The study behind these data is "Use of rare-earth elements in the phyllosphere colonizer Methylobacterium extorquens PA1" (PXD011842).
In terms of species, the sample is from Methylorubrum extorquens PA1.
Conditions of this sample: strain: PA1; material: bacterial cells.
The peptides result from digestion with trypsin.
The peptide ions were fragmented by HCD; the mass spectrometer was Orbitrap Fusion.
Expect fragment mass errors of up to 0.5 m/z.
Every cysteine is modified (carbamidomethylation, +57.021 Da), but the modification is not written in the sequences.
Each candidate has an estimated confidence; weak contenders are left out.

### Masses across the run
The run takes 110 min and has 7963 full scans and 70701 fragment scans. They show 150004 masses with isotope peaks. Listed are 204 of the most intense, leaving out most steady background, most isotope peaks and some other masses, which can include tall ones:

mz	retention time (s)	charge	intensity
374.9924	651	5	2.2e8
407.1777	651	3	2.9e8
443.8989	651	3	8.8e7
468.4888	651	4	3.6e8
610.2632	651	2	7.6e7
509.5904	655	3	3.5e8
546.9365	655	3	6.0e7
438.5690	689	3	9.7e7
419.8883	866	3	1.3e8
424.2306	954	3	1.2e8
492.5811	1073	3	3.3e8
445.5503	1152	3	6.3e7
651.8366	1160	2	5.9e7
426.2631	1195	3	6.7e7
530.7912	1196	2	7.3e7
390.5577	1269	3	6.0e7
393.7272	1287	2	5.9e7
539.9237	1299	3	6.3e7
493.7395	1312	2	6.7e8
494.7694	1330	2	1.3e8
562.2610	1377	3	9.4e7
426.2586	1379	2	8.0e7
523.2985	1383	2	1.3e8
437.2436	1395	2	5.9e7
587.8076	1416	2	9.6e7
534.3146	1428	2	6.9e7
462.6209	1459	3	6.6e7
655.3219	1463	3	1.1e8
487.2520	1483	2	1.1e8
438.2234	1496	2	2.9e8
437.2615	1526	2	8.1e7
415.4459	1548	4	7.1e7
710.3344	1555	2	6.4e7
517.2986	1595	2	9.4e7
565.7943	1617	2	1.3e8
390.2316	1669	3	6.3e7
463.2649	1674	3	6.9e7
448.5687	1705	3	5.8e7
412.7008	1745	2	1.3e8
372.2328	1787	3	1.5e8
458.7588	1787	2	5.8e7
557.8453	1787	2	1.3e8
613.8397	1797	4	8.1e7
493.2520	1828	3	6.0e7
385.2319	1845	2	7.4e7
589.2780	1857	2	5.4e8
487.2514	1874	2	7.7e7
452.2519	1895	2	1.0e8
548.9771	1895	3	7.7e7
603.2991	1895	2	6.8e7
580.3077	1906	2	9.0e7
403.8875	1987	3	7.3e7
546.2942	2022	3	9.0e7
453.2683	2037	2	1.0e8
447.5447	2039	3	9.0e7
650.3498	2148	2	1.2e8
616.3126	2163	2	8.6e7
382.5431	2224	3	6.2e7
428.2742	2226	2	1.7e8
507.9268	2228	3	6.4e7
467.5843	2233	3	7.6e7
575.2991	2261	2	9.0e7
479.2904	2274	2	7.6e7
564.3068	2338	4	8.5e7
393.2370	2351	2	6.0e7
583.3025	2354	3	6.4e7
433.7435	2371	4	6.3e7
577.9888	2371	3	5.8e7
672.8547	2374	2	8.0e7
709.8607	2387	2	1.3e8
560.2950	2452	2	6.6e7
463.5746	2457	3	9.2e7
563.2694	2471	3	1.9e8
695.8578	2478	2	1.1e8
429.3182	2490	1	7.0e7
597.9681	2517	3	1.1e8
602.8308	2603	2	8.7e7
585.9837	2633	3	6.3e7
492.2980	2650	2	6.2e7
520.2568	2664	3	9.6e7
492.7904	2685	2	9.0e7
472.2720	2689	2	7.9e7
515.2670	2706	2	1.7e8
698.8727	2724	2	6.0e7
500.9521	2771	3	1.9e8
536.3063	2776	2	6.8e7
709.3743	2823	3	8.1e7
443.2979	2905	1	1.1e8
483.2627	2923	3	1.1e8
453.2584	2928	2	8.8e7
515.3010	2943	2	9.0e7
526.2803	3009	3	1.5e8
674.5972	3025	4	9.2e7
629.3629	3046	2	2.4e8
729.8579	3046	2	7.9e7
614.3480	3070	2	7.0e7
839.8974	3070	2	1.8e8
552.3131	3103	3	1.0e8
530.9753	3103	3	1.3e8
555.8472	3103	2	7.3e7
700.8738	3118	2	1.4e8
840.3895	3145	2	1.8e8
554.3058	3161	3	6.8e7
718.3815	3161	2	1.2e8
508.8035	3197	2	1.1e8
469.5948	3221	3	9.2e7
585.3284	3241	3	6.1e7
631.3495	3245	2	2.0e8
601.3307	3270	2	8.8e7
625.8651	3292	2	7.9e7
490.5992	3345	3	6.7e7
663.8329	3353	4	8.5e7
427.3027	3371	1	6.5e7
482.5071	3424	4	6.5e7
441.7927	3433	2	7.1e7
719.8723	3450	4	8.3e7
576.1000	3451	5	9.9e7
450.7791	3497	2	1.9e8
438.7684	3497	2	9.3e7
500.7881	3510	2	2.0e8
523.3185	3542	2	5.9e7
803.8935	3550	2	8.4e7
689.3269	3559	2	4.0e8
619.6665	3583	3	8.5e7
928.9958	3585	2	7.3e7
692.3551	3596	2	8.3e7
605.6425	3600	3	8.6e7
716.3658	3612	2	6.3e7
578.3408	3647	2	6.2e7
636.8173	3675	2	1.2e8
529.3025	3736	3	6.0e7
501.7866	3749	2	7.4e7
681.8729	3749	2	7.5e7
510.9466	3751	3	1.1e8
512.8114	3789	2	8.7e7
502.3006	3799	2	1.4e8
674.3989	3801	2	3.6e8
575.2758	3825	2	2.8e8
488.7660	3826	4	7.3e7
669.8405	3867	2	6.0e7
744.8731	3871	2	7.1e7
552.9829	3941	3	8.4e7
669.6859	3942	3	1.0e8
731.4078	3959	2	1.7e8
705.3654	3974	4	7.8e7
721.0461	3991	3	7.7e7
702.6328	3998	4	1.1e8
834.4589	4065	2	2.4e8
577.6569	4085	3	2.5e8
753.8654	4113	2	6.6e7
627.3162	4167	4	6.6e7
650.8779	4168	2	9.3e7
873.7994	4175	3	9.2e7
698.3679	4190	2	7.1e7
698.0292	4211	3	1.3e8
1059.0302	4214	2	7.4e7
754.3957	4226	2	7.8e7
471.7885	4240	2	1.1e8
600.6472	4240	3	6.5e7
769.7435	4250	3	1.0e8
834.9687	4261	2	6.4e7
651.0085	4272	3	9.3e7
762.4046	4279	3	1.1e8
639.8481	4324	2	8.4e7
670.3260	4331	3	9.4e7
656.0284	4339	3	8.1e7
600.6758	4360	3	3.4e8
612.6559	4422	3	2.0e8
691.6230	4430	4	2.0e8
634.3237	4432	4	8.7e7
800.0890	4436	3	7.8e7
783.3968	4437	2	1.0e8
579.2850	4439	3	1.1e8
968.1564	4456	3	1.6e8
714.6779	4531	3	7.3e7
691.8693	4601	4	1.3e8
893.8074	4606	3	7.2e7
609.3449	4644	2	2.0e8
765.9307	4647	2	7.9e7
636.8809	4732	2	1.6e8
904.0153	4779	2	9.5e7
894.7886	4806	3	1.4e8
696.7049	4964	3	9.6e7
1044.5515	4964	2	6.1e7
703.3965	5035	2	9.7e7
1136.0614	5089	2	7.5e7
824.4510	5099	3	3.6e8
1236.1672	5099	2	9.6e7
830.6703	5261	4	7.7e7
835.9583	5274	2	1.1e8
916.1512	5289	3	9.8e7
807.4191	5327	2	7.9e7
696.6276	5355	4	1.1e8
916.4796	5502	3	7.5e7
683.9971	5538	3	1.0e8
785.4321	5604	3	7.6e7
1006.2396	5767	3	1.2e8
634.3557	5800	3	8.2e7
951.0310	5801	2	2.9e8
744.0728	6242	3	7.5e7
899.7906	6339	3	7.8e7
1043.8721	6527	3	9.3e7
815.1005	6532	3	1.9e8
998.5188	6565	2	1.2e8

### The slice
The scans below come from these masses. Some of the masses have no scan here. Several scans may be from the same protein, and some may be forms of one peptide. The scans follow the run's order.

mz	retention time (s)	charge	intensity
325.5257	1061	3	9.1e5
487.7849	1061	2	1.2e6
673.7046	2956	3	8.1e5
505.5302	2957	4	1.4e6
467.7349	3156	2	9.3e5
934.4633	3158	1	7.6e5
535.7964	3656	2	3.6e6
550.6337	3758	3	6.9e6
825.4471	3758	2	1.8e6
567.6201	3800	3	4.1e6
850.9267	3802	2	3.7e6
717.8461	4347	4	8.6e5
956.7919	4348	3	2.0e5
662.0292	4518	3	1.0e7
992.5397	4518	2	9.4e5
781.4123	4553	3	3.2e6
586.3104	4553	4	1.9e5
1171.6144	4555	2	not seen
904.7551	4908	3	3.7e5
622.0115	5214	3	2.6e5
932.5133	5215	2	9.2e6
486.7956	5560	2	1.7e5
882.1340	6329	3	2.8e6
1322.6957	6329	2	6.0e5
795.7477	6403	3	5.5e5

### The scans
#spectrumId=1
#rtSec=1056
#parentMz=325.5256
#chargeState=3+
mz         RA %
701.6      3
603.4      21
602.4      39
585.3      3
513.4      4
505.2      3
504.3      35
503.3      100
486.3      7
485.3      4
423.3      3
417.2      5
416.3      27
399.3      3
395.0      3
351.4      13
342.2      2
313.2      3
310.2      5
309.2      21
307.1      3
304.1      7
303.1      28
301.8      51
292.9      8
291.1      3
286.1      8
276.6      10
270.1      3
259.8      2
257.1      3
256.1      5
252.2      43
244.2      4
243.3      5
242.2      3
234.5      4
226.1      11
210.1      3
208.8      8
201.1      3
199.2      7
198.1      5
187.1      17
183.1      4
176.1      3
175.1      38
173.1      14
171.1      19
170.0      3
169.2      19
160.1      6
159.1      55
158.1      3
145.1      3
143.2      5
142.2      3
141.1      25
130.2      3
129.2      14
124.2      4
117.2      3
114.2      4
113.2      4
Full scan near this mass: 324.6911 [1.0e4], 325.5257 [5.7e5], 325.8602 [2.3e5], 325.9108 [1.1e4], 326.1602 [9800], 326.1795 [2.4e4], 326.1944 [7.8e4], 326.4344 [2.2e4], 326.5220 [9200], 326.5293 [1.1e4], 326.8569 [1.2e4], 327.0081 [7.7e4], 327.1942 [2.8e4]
Assignments: 175.1 = y1 | 303.1 = y2 | 416.3 = y3 | 503.3 = y4 | 252.2 = y4^2+ | 602.4 = y5 | 301.8 = y5^2+ | 351.4 = y6^2+ | 423.3 = y8^2+ | 187.1 = b2 | 158.1 = y1-NH3 | 256.1 = b3-H2O | 159.1 = a2 | 417.2 = y3 M+1 | 504.3 = y4 M+1 | 603.4 = y5 M+1
Top hit: EGSVVSLKR
Confidence: 99%
Lower-ranked matches: none
Protein: 1-deoxy-D-xylulose-5-phosphate synthase (dxs, A0AAX3WFW9, Methylorubrum extorquens)

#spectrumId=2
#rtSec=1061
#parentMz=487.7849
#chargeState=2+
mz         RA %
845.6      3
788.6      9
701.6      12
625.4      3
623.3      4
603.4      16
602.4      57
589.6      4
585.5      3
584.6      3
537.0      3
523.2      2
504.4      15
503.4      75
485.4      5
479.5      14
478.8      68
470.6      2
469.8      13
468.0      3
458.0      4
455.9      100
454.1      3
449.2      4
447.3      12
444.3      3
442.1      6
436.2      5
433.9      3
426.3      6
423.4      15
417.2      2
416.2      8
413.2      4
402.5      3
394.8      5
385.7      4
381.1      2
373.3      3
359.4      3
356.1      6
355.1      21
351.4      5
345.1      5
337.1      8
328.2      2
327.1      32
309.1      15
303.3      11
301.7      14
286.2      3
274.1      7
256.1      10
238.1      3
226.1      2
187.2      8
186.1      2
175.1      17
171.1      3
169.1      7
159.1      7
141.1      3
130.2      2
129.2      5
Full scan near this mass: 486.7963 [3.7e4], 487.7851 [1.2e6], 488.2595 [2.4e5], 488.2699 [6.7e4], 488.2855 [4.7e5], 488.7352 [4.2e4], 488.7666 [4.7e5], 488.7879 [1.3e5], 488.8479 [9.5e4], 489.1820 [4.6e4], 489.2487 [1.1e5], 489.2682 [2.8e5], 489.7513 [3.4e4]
Same neutral mass as scan 1, at another charge and at about the same time. The peaks in common include scan 1's b2, y1, y2, y3, y4, y5, y5^2+ and y8^2+.
Assignments: 175.1 = y1 | 303.3 = y2 | 416.2 = y3 | 503.4 = y4 | 602.4 = y5 | 301.7 = y5^2+ | 701.6 = y6 | 788.6 = y7 | 394.8 = y7^2+ | 845.6 = y8 | 423.4 = y8^2+ | 187.2 = b2 | 274.1 = b3 | 373.3 = b4 | 286.2 = y2-NH3 | 485.4 = y4-H2O | 169.1 = b2-H2O | 256.1 = b3-H2O | 159.1 = a2 | 444.3 = a5 | 478.8 = precursor-H2O^2+ | 417.2 = y3 M+1 | 504.4 = y4 M+1 | 603.4 = y5 M+1
Top hit: EGSVVSLKR
Confidence: 99%
Lower-ranked matches: none
Protein: 1-deoxy-D-xylulose-5-phosphate synthase (dxs, A0AAX3WFW9, Methylorubrum extorquens)

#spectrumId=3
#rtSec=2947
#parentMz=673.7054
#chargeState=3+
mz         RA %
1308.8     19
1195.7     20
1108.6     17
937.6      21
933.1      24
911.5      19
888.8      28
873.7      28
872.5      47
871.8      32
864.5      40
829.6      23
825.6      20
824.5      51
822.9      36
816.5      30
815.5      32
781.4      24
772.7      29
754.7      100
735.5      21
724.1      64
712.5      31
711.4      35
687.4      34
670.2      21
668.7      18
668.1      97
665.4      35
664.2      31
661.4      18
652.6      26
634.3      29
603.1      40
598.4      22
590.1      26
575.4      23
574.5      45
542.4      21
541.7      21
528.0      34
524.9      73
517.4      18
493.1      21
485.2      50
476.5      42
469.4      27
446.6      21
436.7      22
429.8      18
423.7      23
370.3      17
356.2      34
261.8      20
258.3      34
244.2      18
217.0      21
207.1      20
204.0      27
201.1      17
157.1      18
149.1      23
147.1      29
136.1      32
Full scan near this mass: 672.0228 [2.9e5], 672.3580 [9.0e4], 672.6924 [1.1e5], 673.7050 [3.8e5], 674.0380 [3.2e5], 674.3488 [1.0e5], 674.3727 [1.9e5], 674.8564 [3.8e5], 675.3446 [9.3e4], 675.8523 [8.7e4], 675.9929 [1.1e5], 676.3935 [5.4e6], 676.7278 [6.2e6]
Assignments: 147.1 = y1 | 574.5 = y5 | 711.4 = y6 | 824.5 = y7 | 469.4 = y8^2+ | 603.1 = y11^2+ | 370.3 = b3 | 687.4 = b6 | 815.5 = b7 | 872.5 = b8 | 541.7 = b10^2+ | 1195.7 = b11 | 598.4 = b11^2+ | 1308.8 = b12 | 822.9 = b15^2+ | 258.3 = y2-NH3 | 476.5 = b9-H2O^2+ | 485.2 = b9^2+ or b4 | 668.1 = precursor-H2O^3+ | 575.4 = y5 M+1
Top hit: NVRDSDQGPILLHVVTQK
Confidence: 99%
Lower-ranked matches: none
Protein: 1-deoxy-D-xylulose-5-phosphate synthase (dxs, A0AAX3WFW9, Methylorubrum extorquens)

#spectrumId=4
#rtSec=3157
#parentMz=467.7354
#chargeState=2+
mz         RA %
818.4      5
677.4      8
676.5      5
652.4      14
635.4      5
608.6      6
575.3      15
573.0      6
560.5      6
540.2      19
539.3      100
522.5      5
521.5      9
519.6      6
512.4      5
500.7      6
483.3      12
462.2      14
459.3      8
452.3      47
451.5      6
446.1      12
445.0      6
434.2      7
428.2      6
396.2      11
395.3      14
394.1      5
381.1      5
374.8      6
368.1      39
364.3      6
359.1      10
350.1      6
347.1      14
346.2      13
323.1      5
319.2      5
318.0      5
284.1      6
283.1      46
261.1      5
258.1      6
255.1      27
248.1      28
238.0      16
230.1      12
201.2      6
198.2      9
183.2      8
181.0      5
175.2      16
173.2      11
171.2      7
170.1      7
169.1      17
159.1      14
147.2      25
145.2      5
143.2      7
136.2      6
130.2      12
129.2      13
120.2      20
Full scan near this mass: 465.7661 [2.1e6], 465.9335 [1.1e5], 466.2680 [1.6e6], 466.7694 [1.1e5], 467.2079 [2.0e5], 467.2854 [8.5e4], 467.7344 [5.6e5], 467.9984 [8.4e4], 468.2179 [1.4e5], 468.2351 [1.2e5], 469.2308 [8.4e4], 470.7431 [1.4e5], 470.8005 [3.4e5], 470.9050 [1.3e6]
Assignments: 147.2 = y1 | 248.1 = y2 | 395.3 = y3 | 452.3 = y4 | 539.3 = y5 | 652.4 = y6 | 169.1 = b2 | 283.1 = b4 | 396.2 = b5 | 483.3 = b6 | 129.2 = y1-H2O | 230.1 = y2-H2O | 434.2 = y4-H2O | 635.4 = y6-NH3 | 198.2 = a3 | 255.1 = a4 | 120.2 = Imm-F
Top hit: (-17.03)-QGGGLSGFTK
Confidence: 99%
Lower-ranked matches: none
Protein: 1-deoxy-D-xylulose-5-phosphate synthase (dxs, A0AAX3WFW9, Methylorubrum extorquens)

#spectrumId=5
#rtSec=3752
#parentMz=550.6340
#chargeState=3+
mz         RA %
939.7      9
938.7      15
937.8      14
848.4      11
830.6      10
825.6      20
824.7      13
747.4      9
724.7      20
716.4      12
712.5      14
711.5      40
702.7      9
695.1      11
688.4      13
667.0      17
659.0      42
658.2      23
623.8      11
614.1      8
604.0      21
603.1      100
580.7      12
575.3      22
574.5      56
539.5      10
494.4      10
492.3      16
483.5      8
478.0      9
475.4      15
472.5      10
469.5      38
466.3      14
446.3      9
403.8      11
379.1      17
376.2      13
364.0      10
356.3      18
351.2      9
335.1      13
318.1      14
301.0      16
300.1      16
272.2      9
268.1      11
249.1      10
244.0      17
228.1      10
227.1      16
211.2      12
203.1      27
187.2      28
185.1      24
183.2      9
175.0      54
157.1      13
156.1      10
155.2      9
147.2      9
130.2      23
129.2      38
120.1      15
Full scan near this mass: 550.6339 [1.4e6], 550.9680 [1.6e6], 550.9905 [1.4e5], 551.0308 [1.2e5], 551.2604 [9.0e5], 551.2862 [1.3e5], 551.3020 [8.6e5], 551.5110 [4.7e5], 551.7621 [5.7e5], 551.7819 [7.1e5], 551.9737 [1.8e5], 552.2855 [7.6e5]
Relative to scan 3, the neutral mass is about 369.21 Da lighter. Shared peaks include scan 3's y1, y6, y7, y8^2+ and y11^2+. Moved by the same mass: scan 3's b6 to 318.1 (b3 here), b7 to 446.3 (b4 here).
Assignments: 147.2 = y1 | 376.2 = y3 | 475.4 = y4 | 711.5 = y6 | 824.7 = y7 | 937.8 = y8 | 469.5 = y8^2+ | 603.1 = y11^2+ | 667.0 = y12^2+ | 724.7 = y13^2+ | 203.1 = b2 | 318.1 = b3 | 446.3 = b4 | 688.4 = b13^2+ | 129.2 = y1-H2O | 185.1 = b2-H2O | 300.1 = b3-H2O | 175.0 = a2 | 574.5 = y5 or y10^2+ | 712.5 = y6 M+1
Top hit: DSDQGPILLHVVTQK
Confidence: 99%
Lower-ranked matches: none
Protein: 1-deoxy-D-xylulose-5-phosphate synthase (dxs, A0AAX3WFW9, Methylorubrum extorquens)

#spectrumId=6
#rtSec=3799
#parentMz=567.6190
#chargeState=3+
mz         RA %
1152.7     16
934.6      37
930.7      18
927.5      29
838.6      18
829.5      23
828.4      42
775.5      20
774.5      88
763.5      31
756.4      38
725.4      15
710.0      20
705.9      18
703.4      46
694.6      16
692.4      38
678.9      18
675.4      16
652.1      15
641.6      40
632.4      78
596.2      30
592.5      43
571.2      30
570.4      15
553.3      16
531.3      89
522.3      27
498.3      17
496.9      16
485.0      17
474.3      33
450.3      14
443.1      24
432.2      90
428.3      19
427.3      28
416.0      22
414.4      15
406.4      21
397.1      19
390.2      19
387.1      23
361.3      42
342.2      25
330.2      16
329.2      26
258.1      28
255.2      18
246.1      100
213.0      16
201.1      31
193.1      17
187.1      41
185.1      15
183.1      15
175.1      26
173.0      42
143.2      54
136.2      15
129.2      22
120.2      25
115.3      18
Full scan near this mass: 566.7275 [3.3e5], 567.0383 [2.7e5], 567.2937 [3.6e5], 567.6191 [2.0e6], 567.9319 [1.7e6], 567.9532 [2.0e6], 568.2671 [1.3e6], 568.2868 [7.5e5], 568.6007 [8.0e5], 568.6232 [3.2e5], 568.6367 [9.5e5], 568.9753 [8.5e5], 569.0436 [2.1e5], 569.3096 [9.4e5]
Assignments: 175.1 = y1 | 246.1 = y2 | 361.3 = y3 | 432.2 = y4 | 531.3 = y5 | 632.4 = y6 | 703.4 = y7 | 774.5 = y8 | 930.7 = y10 | 143.2 = b2 | 258.1 = b3 | 329.2 = b4 | 571.2 = b6 | 828.4 = b9 | 927.5 = b10 | 553.3 = b6-H2O | 775.5 = y8 M+1 | 829.5 = b9 M+1
Top hit: AADALEAEGVAATVADAR
Confidence: 99%
Lower-ranked matches: none
Protein: 1-deoxy-D-xylulose-5-phosphate synthase (dxs, A0AAX3WFW9, Methylorubrum extorquens)

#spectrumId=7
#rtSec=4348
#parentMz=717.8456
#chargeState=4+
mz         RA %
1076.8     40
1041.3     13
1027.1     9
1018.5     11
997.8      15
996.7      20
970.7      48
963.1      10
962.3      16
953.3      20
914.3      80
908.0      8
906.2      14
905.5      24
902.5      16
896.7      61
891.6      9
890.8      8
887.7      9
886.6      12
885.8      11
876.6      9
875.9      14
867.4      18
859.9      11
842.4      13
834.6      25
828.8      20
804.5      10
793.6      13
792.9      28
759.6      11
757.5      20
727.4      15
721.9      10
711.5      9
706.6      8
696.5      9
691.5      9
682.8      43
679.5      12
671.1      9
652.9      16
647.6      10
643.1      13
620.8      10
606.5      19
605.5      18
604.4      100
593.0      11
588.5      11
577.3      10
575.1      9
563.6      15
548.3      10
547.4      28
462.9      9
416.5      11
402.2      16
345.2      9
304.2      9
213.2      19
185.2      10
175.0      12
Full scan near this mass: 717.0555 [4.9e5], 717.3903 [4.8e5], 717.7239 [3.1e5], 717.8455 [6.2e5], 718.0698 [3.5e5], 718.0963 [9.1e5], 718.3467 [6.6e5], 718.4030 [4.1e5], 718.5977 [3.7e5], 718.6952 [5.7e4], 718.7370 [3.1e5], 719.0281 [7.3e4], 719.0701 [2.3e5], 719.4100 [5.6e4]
Assignments: 416.5 = y4 | 547.4 = y5 | 604.4 = y6 | 711.5 = y15^2+ | 706.6 = y22^3+ | 867.4 = b7 | 905.5 = b17^2+ | 962.3 = b18^2+ | 1041.3 = b20^2+ | 1076.8 = b21^2+ | 896.7 = b17-H2O^2+ | 345.2 = y3 or a3 | 953.3 = y20^2+ or b18-H2O^2+ | 548.3 = y5 M+1 | 605.5 = y6 M+1
Top hit: RSESEYDPFGAAHSSTSISAALGMAVAR
Confidence: 99%
Lower-ranked matches: none
Protein: 1-deoxy-D-xylulose-5-phosphate synthase (dxs, A0AAX3WFW9, Methylorubrum extorquens)

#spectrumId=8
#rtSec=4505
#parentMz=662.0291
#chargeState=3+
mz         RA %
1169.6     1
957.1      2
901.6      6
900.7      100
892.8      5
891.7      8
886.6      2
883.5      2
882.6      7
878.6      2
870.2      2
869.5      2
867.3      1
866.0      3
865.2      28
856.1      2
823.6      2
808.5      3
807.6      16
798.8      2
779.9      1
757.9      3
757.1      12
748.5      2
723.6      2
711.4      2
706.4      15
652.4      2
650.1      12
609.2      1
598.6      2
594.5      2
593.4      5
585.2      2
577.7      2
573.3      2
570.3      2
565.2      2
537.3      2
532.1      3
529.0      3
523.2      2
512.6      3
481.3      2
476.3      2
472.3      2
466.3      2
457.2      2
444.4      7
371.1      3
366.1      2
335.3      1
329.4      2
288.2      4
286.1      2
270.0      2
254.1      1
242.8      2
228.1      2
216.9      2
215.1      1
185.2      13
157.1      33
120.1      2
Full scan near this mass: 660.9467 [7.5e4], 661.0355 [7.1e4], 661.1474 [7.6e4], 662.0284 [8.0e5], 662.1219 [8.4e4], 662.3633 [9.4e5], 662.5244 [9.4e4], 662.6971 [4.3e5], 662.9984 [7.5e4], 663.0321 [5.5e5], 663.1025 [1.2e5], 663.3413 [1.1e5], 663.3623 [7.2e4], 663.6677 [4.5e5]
Assignments: 288.2 = y2 | 444.4 = y3 | 529.0 = y9^2+ | 593.4 = y10^2+ | 650.1 = y11^2+ | 706.4 = y12^2+ | 757.1 = y13^2+ | 807.6 = y14^2+ | 865.2 = y15^2+ | 900.7 = y16^2+ | 185.2 = b2 | 371.1 = b4 | 472.3 = b5 | 573.3 = b6 | 856.1 = y15-H2O^2+ | 891.7 = y16-H2O^2+ | 228.1 = a3 | 157.1 = a2 or y1-H2O
Top hit: ALADTTILEGLETPDRLR
Confidence: 99%
Lower-ranked matches: none
Protein: 1-deoxy-D-xylulose-5-phosphate synthase (dxs, A0AAX3WFW9, Methylorubrum extorquens)

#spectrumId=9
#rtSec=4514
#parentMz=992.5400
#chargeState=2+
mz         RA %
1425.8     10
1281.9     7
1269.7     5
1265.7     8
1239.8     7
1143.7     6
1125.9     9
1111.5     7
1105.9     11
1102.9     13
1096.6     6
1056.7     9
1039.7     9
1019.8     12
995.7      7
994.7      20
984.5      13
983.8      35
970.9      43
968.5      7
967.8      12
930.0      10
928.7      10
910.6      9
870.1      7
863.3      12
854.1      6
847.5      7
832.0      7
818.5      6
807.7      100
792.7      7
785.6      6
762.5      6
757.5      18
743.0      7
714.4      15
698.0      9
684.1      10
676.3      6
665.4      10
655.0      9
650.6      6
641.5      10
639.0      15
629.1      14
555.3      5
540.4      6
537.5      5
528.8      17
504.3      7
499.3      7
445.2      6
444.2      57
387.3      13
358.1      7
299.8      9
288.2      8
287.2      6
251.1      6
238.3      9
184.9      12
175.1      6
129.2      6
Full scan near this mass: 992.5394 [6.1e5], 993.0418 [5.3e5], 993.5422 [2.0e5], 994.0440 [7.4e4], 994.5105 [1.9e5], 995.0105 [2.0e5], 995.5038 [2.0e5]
Same neutral mass as scan 8, in a different charge state and at about the same time. The peaks in common include scan 8's b2, y2, y3, y9^2+ and y14^2+.
Assignments: 175.1 = y1 | 288.2 = y2 | 444.2 = y3 | 757.5 = y6 | 1056.7 = y9 | 528.8 = y9^2+ | 807.7 = y14^2+ | 184.9 = b2 | 928.7 = b9 | 1425.8 = b14 | 238.3 = b3-H2O | 555.3 = b6-H2O | 910.6 = b9-H2O | 983.8 = precursor-H2O^2+ | 445.2 = y3 M+1
Top hit: ALADTTILEGLETPDRLR
Confidence: 90%
Lower-ranked matches: none
Protein: 1-deoxy-D-xylulose-5-phosphate synthase (dxs, A0AAX3WFW9, Methylorubrum extorquens)

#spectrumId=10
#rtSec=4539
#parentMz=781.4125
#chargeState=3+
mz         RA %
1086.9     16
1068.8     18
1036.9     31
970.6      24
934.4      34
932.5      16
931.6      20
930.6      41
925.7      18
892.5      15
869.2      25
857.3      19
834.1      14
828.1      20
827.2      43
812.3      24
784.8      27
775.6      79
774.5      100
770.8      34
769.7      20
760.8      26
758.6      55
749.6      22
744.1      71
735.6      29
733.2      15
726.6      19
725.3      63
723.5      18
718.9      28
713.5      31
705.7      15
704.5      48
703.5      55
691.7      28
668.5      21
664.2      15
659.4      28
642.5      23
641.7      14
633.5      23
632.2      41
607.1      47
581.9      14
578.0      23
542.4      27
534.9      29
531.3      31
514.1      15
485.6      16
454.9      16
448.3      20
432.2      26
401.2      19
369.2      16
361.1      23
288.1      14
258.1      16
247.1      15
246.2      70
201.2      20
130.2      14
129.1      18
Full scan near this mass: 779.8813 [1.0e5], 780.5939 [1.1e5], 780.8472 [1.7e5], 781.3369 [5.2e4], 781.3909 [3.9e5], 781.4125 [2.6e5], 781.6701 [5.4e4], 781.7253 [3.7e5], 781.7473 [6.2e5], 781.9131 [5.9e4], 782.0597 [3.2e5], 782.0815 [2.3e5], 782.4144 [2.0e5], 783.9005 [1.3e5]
Against scan 6, the neutral mass is about 641.38 Da heavier. The peaks in common include scan 6's y2, y4, y5, y6, y7, y8 and y10. Shifted by that mass: scan 6's b4 to 970.6 (b10 here).
Assignments: 246.2 = y2 | 432.2 = y4 | 531.3 = y5 | 632.2 = y6 | 703.5 = y7 | 774.5 = y8 | 930.6 = y10 | 744.1 = y23^3+ | 201.2 = b2 | 401.2 = b4 | 713.5 = b7 | 970.6 = b10 | 542.4 = b11^2+ | 607.1 = b12^2+ | 735.6 = b15^2+ | 633.5 = b13-H2O^2+ | 726.6 = b15-H2O^2+ | 642.5 = b6 or b13^2+ | 931.6 = y10 M+1
Top hit: LSEALKAADALEAEGVAATVADAR
Confidence: 99%
Lower-ranked matches: none
Protein: 1-deoxy-D-xylulose-5-phosphate synthase (dxs, A0AAX3WFW9, Methylorubrum extorquens)

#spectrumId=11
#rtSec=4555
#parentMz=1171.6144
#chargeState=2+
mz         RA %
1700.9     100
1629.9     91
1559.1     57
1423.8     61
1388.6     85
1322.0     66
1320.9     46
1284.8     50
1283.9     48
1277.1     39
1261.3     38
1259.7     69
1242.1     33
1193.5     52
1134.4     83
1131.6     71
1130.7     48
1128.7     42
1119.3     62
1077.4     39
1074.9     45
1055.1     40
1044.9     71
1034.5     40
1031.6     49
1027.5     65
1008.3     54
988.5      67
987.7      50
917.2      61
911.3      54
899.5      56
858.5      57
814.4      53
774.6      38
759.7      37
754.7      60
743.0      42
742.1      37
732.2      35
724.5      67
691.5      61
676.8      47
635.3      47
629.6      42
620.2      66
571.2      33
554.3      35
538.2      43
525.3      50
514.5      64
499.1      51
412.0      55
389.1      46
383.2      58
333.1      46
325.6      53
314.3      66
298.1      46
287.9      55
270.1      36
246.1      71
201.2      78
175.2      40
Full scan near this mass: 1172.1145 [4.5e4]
Same neutral mass as scan 10, at another charge and at about the same time. Shared peaks include that scan's b2, y2 and y8.
Assignments: 175.2 = y1 | 246.1 = y2 | 774.6 = y8 | 1130.7 = y12 | 1259.7 = y13 | 1559.1 = y16 | 1629.9 = y17 | 1700.9 = y18 | 201.2 = b2 | 514.5 = b5 | 899.5 = b9 | 1283.9 = b13
Top hit: LSEALKAADALEAEGVAATVADAR
Confidence: 99%
Lower-ranked matches: none
Protein: 1-deoxy-D-xylulose-5-phosphate synthase (dxs, A0AAX3WFW9, Methylorubrum extorquens)

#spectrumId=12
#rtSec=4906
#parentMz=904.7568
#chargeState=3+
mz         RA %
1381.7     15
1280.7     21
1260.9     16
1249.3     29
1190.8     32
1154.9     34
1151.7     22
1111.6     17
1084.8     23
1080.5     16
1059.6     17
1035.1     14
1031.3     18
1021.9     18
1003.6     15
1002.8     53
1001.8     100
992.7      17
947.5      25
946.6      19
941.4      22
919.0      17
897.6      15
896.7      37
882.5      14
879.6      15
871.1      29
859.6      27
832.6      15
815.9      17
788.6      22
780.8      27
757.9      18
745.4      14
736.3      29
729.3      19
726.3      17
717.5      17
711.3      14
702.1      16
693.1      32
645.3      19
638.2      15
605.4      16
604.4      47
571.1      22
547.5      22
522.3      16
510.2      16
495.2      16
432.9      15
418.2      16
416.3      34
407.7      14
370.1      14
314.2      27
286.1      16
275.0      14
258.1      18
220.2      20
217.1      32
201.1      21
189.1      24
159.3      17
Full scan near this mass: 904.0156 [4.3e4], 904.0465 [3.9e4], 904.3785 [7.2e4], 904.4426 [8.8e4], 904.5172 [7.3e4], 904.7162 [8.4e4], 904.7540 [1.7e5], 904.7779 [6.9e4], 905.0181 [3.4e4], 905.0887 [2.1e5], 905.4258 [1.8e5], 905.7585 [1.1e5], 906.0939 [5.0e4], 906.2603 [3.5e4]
Relative to scan 7, the neutral mass is about 156.10 Da lighter. Recurring here: scan 7's y4, y5 and y6. Moved by the same mass: scan 7's b7 to 711.3 (b6 here).
Assignments: 416.3 = y4 | 547.5 = y5 | 604.4 = y6 | 717.5 = y7 | 788.6 = y8 | 859.6 = y9 | 946.6 = y10 | 879.6 = y19^2+ | 1001.8 = y21^2+ | 217.1 = b2 | 711.3 = b6 | 1260.9 = b26-H2O^2+ | 189.1 = a2 | 605.4 = y6 M+1
Top hit: SESEYDPFGAAHSSTSISAALGMAVAR
Confidence: 99%
Lower-ranked matches: none
Protein: 1-deoxy-D-xylulose-5-phosphate synthase (dxs, A0AAX3WFW9, Methylorubrum extorquens)

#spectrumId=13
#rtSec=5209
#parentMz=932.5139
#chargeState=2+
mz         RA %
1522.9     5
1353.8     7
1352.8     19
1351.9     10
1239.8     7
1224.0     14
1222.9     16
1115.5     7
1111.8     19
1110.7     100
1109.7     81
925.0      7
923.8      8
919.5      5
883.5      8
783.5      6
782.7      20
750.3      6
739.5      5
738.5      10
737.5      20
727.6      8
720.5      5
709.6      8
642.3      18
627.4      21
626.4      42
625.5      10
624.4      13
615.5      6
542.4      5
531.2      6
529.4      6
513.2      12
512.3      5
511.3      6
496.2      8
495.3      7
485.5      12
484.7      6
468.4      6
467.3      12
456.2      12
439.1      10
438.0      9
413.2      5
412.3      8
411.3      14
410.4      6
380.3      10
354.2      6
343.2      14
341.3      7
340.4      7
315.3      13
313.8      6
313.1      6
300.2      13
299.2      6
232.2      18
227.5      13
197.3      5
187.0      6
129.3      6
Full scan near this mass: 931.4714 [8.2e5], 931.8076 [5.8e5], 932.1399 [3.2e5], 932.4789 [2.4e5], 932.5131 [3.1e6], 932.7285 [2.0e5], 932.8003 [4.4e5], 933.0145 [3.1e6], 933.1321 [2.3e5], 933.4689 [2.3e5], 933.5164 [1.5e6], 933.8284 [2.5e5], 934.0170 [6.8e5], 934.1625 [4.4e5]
Assignments: 232.2 = y2 | 529.4 = y5 | 626.4 = y6 | 782.7 = y8 | 883.5 = y9 | 1109.7 = y11 | 1222.9 = y12 | 1351.9 = y13 | 187.0 = b2 | 343.2 = b4 | 513.2 = b6 | 642.3 = b7 | 511.3 = y5-H2O | 495.3 = b6-H2O | 624.4 = b7-H2O | 737.5 = b8-H2O | 315.3 = a4 | 485.5 = a6 | 727.6 = a8 | 923.8 = precursor-H2O^2+ | 627.4 = y6 M+1 | 738.5 = b8-H2O M+1 | 783.5 = y8 M+1 | 1224.0 = y12 M+1
Top hit: GEGVGIELPETGVPLAIGR
Confidence: 99%
Lower-ranked matches: none
Protein: 1-deoxy-D-xylulose-5-phosphate synthase (dxs, A0AAX3WFW9, Methylorubrum extorquens)

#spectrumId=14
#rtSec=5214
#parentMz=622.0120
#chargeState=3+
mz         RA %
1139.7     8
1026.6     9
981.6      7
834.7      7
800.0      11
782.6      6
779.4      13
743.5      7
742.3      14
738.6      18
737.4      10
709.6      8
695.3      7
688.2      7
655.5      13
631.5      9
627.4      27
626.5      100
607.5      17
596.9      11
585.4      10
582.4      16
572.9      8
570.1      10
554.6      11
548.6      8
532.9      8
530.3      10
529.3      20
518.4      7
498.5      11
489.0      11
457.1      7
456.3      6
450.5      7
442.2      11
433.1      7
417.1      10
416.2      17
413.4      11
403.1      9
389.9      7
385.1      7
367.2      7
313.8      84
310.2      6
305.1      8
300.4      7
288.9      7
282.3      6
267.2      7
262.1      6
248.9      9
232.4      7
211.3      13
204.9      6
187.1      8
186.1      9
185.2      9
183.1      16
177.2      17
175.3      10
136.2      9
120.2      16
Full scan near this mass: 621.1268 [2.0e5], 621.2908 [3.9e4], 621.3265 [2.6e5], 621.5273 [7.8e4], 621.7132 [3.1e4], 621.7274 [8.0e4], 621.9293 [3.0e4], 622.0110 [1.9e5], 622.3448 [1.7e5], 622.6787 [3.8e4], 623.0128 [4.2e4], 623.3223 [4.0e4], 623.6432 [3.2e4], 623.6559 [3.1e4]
The same neutral mass as scan 13, in a different charge state and at about the same time. Shared peaks include scan 13's y5, y6 and y8.
Assignments: 175.3 = y1 | 416.2 = y4 | 529.3 = y5 | 626.5 = y6 | 313.8 = y6^2+ | 782.6 = y8 | 442.2 = y9^2+ | 981.6 = b10 | 1139.7 = b12 | 737.4 = b8-H2O | 532.9 = b11-H2O^2+ | 627.4 = y6 M+1
Top hit: GEGVGIELPETGVPLAIGR
Confidence: 99%
Lower-ranked matches: none
Protein: 1-deoxy-D-xylulose-5-phosphate synthase (dxs, A0AAX3WFW9, Methylorubrum extorquens)

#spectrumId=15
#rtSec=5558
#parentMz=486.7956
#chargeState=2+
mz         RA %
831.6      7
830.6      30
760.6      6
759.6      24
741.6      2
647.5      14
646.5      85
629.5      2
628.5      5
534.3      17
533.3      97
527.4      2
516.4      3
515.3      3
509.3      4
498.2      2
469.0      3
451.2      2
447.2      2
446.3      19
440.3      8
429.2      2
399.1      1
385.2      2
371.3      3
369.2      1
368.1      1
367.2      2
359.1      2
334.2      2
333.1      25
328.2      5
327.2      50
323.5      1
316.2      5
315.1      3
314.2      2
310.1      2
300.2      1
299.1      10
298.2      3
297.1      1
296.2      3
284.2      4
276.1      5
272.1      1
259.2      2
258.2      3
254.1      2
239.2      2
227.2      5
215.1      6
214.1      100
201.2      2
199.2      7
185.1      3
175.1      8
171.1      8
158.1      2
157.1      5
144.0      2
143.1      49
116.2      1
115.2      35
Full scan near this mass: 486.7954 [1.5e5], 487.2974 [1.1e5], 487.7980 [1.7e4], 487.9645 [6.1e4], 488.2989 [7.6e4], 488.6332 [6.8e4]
Assignments: 175.1 = y1 | 276.1 = y2 | 333.1 = y3 | 446.3 = y4 | 533.3 = y5 | 646.5 = y6 | 759.6 = y7 | 830.6 = y8 | 143.1 = b1 | 214.1 = b2 | 327.2 = b3 | 440.3 = b4 | 527.4 = b5 | 157.1 = y1-H2O | 316.2 = y3-NH3 | 515.3 = y5-H2O | 509.3 = b5-H2O | 115.2 = a1 | 299.1 = a3 | 447.2 = y4 M+1 | 534.3 = y5 M+1 | 647.5 = y6 M+1 | 760.6 = y7 M+1 | 831.6 = y8 M+1
Top hit: (+43.01)-VALLSLGTR
Confidence: 90%
Lower-ranked matches: none
Protein: 1-deoxy-D-xylulose-5-phosphate synthase (dxs, A0AAX3WFW9, Methylorubrum extorquens)

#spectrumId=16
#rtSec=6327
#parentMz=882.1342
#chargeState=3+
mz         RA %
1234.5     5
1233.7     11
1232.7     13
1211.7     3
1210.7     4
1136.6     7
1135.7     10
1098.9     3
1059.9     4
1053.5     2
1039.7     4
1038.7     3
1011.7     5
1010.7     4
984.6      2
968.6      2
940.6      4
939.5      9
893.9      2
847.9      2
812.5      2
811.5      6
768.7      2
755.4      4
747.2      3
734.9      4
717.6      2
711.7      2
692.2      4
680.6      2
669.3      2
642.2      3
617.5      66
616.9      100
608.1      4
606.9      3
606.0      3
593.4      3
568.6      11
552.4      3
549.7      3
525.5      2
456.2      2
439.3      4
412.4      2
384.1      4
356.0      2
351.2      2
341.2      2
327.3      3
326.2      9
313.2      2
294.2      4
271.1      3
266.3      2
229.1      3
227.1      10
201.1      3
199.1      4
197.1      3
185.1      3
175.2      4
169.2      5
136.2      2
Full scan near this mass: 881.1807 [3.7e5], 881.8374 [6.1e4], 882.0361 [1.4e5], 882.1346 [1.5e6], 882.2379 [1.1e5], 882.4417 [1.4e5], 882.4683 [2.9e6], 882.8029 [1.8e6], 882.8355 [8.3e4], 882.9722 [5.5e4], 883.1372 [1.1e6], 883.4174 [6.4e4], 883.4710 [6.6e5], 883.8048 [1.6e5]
Assignments: 175.2 = y1 | 593.4 = y5 | 811.5 = y7 | 939.5 = y9 | 1135.7 = y11 | 568.6 = y11^2+ | 1232.7 = y12 | 616.9 = y12^2+ | 227.1 = b2 | 326.2 = b3 | 439.3 = b4 | 552.4 = b5 | 1010.7 = b9 | 229.1 = y2-NH3 | 341.2 = y3-H2O | 1210.7 = b11-H2O | 199.1 = a2 | 136.2 = Imm-Y | 812.5 = y7 M+1 | 940.6 = y9 M+1 | 1136.6 = y11 M+1 | 1233.7 = y12 M+1
Top hit: LIVILNDNDMSIAPPVGAMSAYLAR
Confidence: 99%
Lower-ranked matches: none
Protein: 1-deoxy-D-xylulose-5-phosphate synthase (dxs, A0AAX3WFW9, Methylorubrum extorquens)

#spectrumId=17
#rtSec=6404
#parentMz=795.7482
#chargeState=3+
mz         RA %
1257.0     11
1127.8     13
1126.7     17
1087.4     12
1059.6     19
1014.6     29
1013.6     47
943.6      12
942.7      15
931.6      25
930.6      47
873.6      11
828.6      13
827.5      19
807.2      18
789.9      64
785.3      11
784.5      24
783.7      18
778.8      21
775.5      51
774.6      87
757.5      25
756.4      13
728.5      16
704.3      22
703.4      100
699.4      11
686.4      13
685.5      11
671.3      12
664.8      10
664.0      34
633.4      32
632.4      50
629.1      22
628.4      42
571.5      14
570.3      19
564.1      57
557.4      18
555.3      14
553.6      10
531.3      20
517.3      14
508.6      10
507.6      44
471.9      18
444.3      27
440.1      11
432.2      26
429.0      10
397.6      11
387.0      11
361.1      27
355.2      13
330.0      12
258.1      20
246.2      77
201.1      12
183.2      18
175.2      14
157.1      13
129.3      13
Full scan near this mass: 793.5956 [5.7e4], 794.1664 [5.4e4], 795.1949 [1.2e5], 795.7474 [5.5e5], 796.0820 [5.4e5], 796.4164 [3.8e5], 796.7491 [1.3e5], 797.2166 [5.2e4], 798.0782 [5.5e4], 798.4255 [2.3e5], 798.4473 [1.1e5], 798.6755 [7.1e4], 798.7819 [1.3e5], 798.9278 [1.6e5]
Assignments: 175.2 = y1 | 246.2 = y2 | 361.1 = y3 | 432.2 = y4 | 531.3 = y5 | 632.4 = y6 | 703.4 = y7 | 774.6 = y8 | 873.6 = y9 | 930.6 = y10 | 1059.6 = y11 | 157.1 = b1 | 444.3 = b4 | 557.4 = b5 | 685.5 = b6 | 827.5 = b8 | 942.7 = b9 | 471.9 = b9^2+ | 1013.6 = b10 | 507.6 = b10^2+ | 1126.7 = b11 | 564.1 = b11^2+ | 628.4 = b12^2+ | 664.0 = b13^2+ | 686.4 = y7-NH3 | 355.2 = b3-H2O | 728.5 = b14^2+ or a7 | 756.4 = b7 or y8-H2O | 789.9 = precursor-H2O^3+ | 704.3 = y7 M+1 | 775.5 = y8 M+1 | 931.6 = y10 M+1 | 1014.6 = b10 M+1 | 1127.8 = b11 M+1
Top hit: (+43.01)-LSEALKAADALEAEGVAATVADAR
Confidence: 40%
Lower-ranked matches: none
Protein: 1-deoxy-D-xylulose-5-phosphate synthase (dxs, A0AAX3WFW9, Methylorubrum extorquens), if the peptide is right

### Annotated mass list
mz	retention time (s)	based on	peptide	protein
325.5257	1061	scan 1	EGSVVSLKR	dxs
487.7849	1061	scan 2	EGSVVSLKR	dxs
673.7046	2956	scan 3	NVRDSDQGPILLHVVTQK	dxs
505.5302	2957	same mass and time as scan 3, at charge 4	NVRDSDQGPILLHVVTQK	dxs
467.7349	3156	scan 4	(-17.03)-QGGGLSGFTK	dxs
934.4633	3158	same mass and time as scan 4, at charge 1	(-17.03)-QGGGLSGFTK	dxs
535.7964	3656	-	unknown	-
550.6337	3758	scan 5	DSDQGPILLHVVTQK	dxs
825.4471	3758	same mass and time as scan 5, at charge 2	DSDQGPILLHVVTQK	dxs
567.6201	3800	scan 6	AADALEAEGVAATVADAR	dxs
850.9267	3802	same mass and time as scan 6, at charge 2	AADALEAEGVAATVADAR	dxs
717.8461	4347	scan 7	RSESEYDPFGAAHSSTSISAALGMAVAR	dxs
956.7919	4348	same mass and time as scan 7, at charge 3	RSESEYDPFGAAHSSTSISAALGMAVAR	dxs
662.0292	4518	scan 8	ALADTTILEGLETPDRLR	dxs
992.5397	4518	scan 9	ALADTTILEGLETPDRLR	dxs
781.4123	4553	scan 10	LSEALKAADALEAEGVAATVADAR	dxs
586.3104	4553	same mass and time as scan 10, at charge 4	LSEALKAADALEAEGVAATVADAR	dxs
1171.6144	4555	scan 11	LSEALKAADALEAEGVAATVADAR	dxs
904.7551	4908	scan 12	SESEYDPFGAAHSSTSISAALGMAVAR	dxs
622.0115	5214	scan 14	GEGVGIELPETGVPLAIGR	dxs
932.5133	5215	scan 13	GEGVGIELPETGVPLAIGR	dxs
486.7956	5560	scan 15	(+43.01)-VALLSLGTR	dxs
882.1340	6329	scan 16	LIVILNDNDMSIAPPVGAMSAYLAR	dxs
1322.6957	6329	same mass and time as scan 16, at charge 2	LIVILNDNDMSIAPPVGAMSAYLAR	dxs
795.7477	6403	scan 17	(+43.01)-LSEALKAADALEAEGVAATVADAR (only a guess)	dxs, if the peptide is right

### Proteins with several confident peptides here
- Scans 1, 2, 3, 4, 5, 6, 7, 8, 9, 10, 11, 12, 13, 14, 15 and 16: 12 peptides of 1-deoxy-D-xylulose-5-phosphate synthase (dxs, A0AAX3WFW9, Methylorubrum extorquens). These scans cover residues 2-19, 98-135, 183-207, 279-296, 491-509, 521-553 and 650-658 of its 658 residues. Scan 17 may belong here too.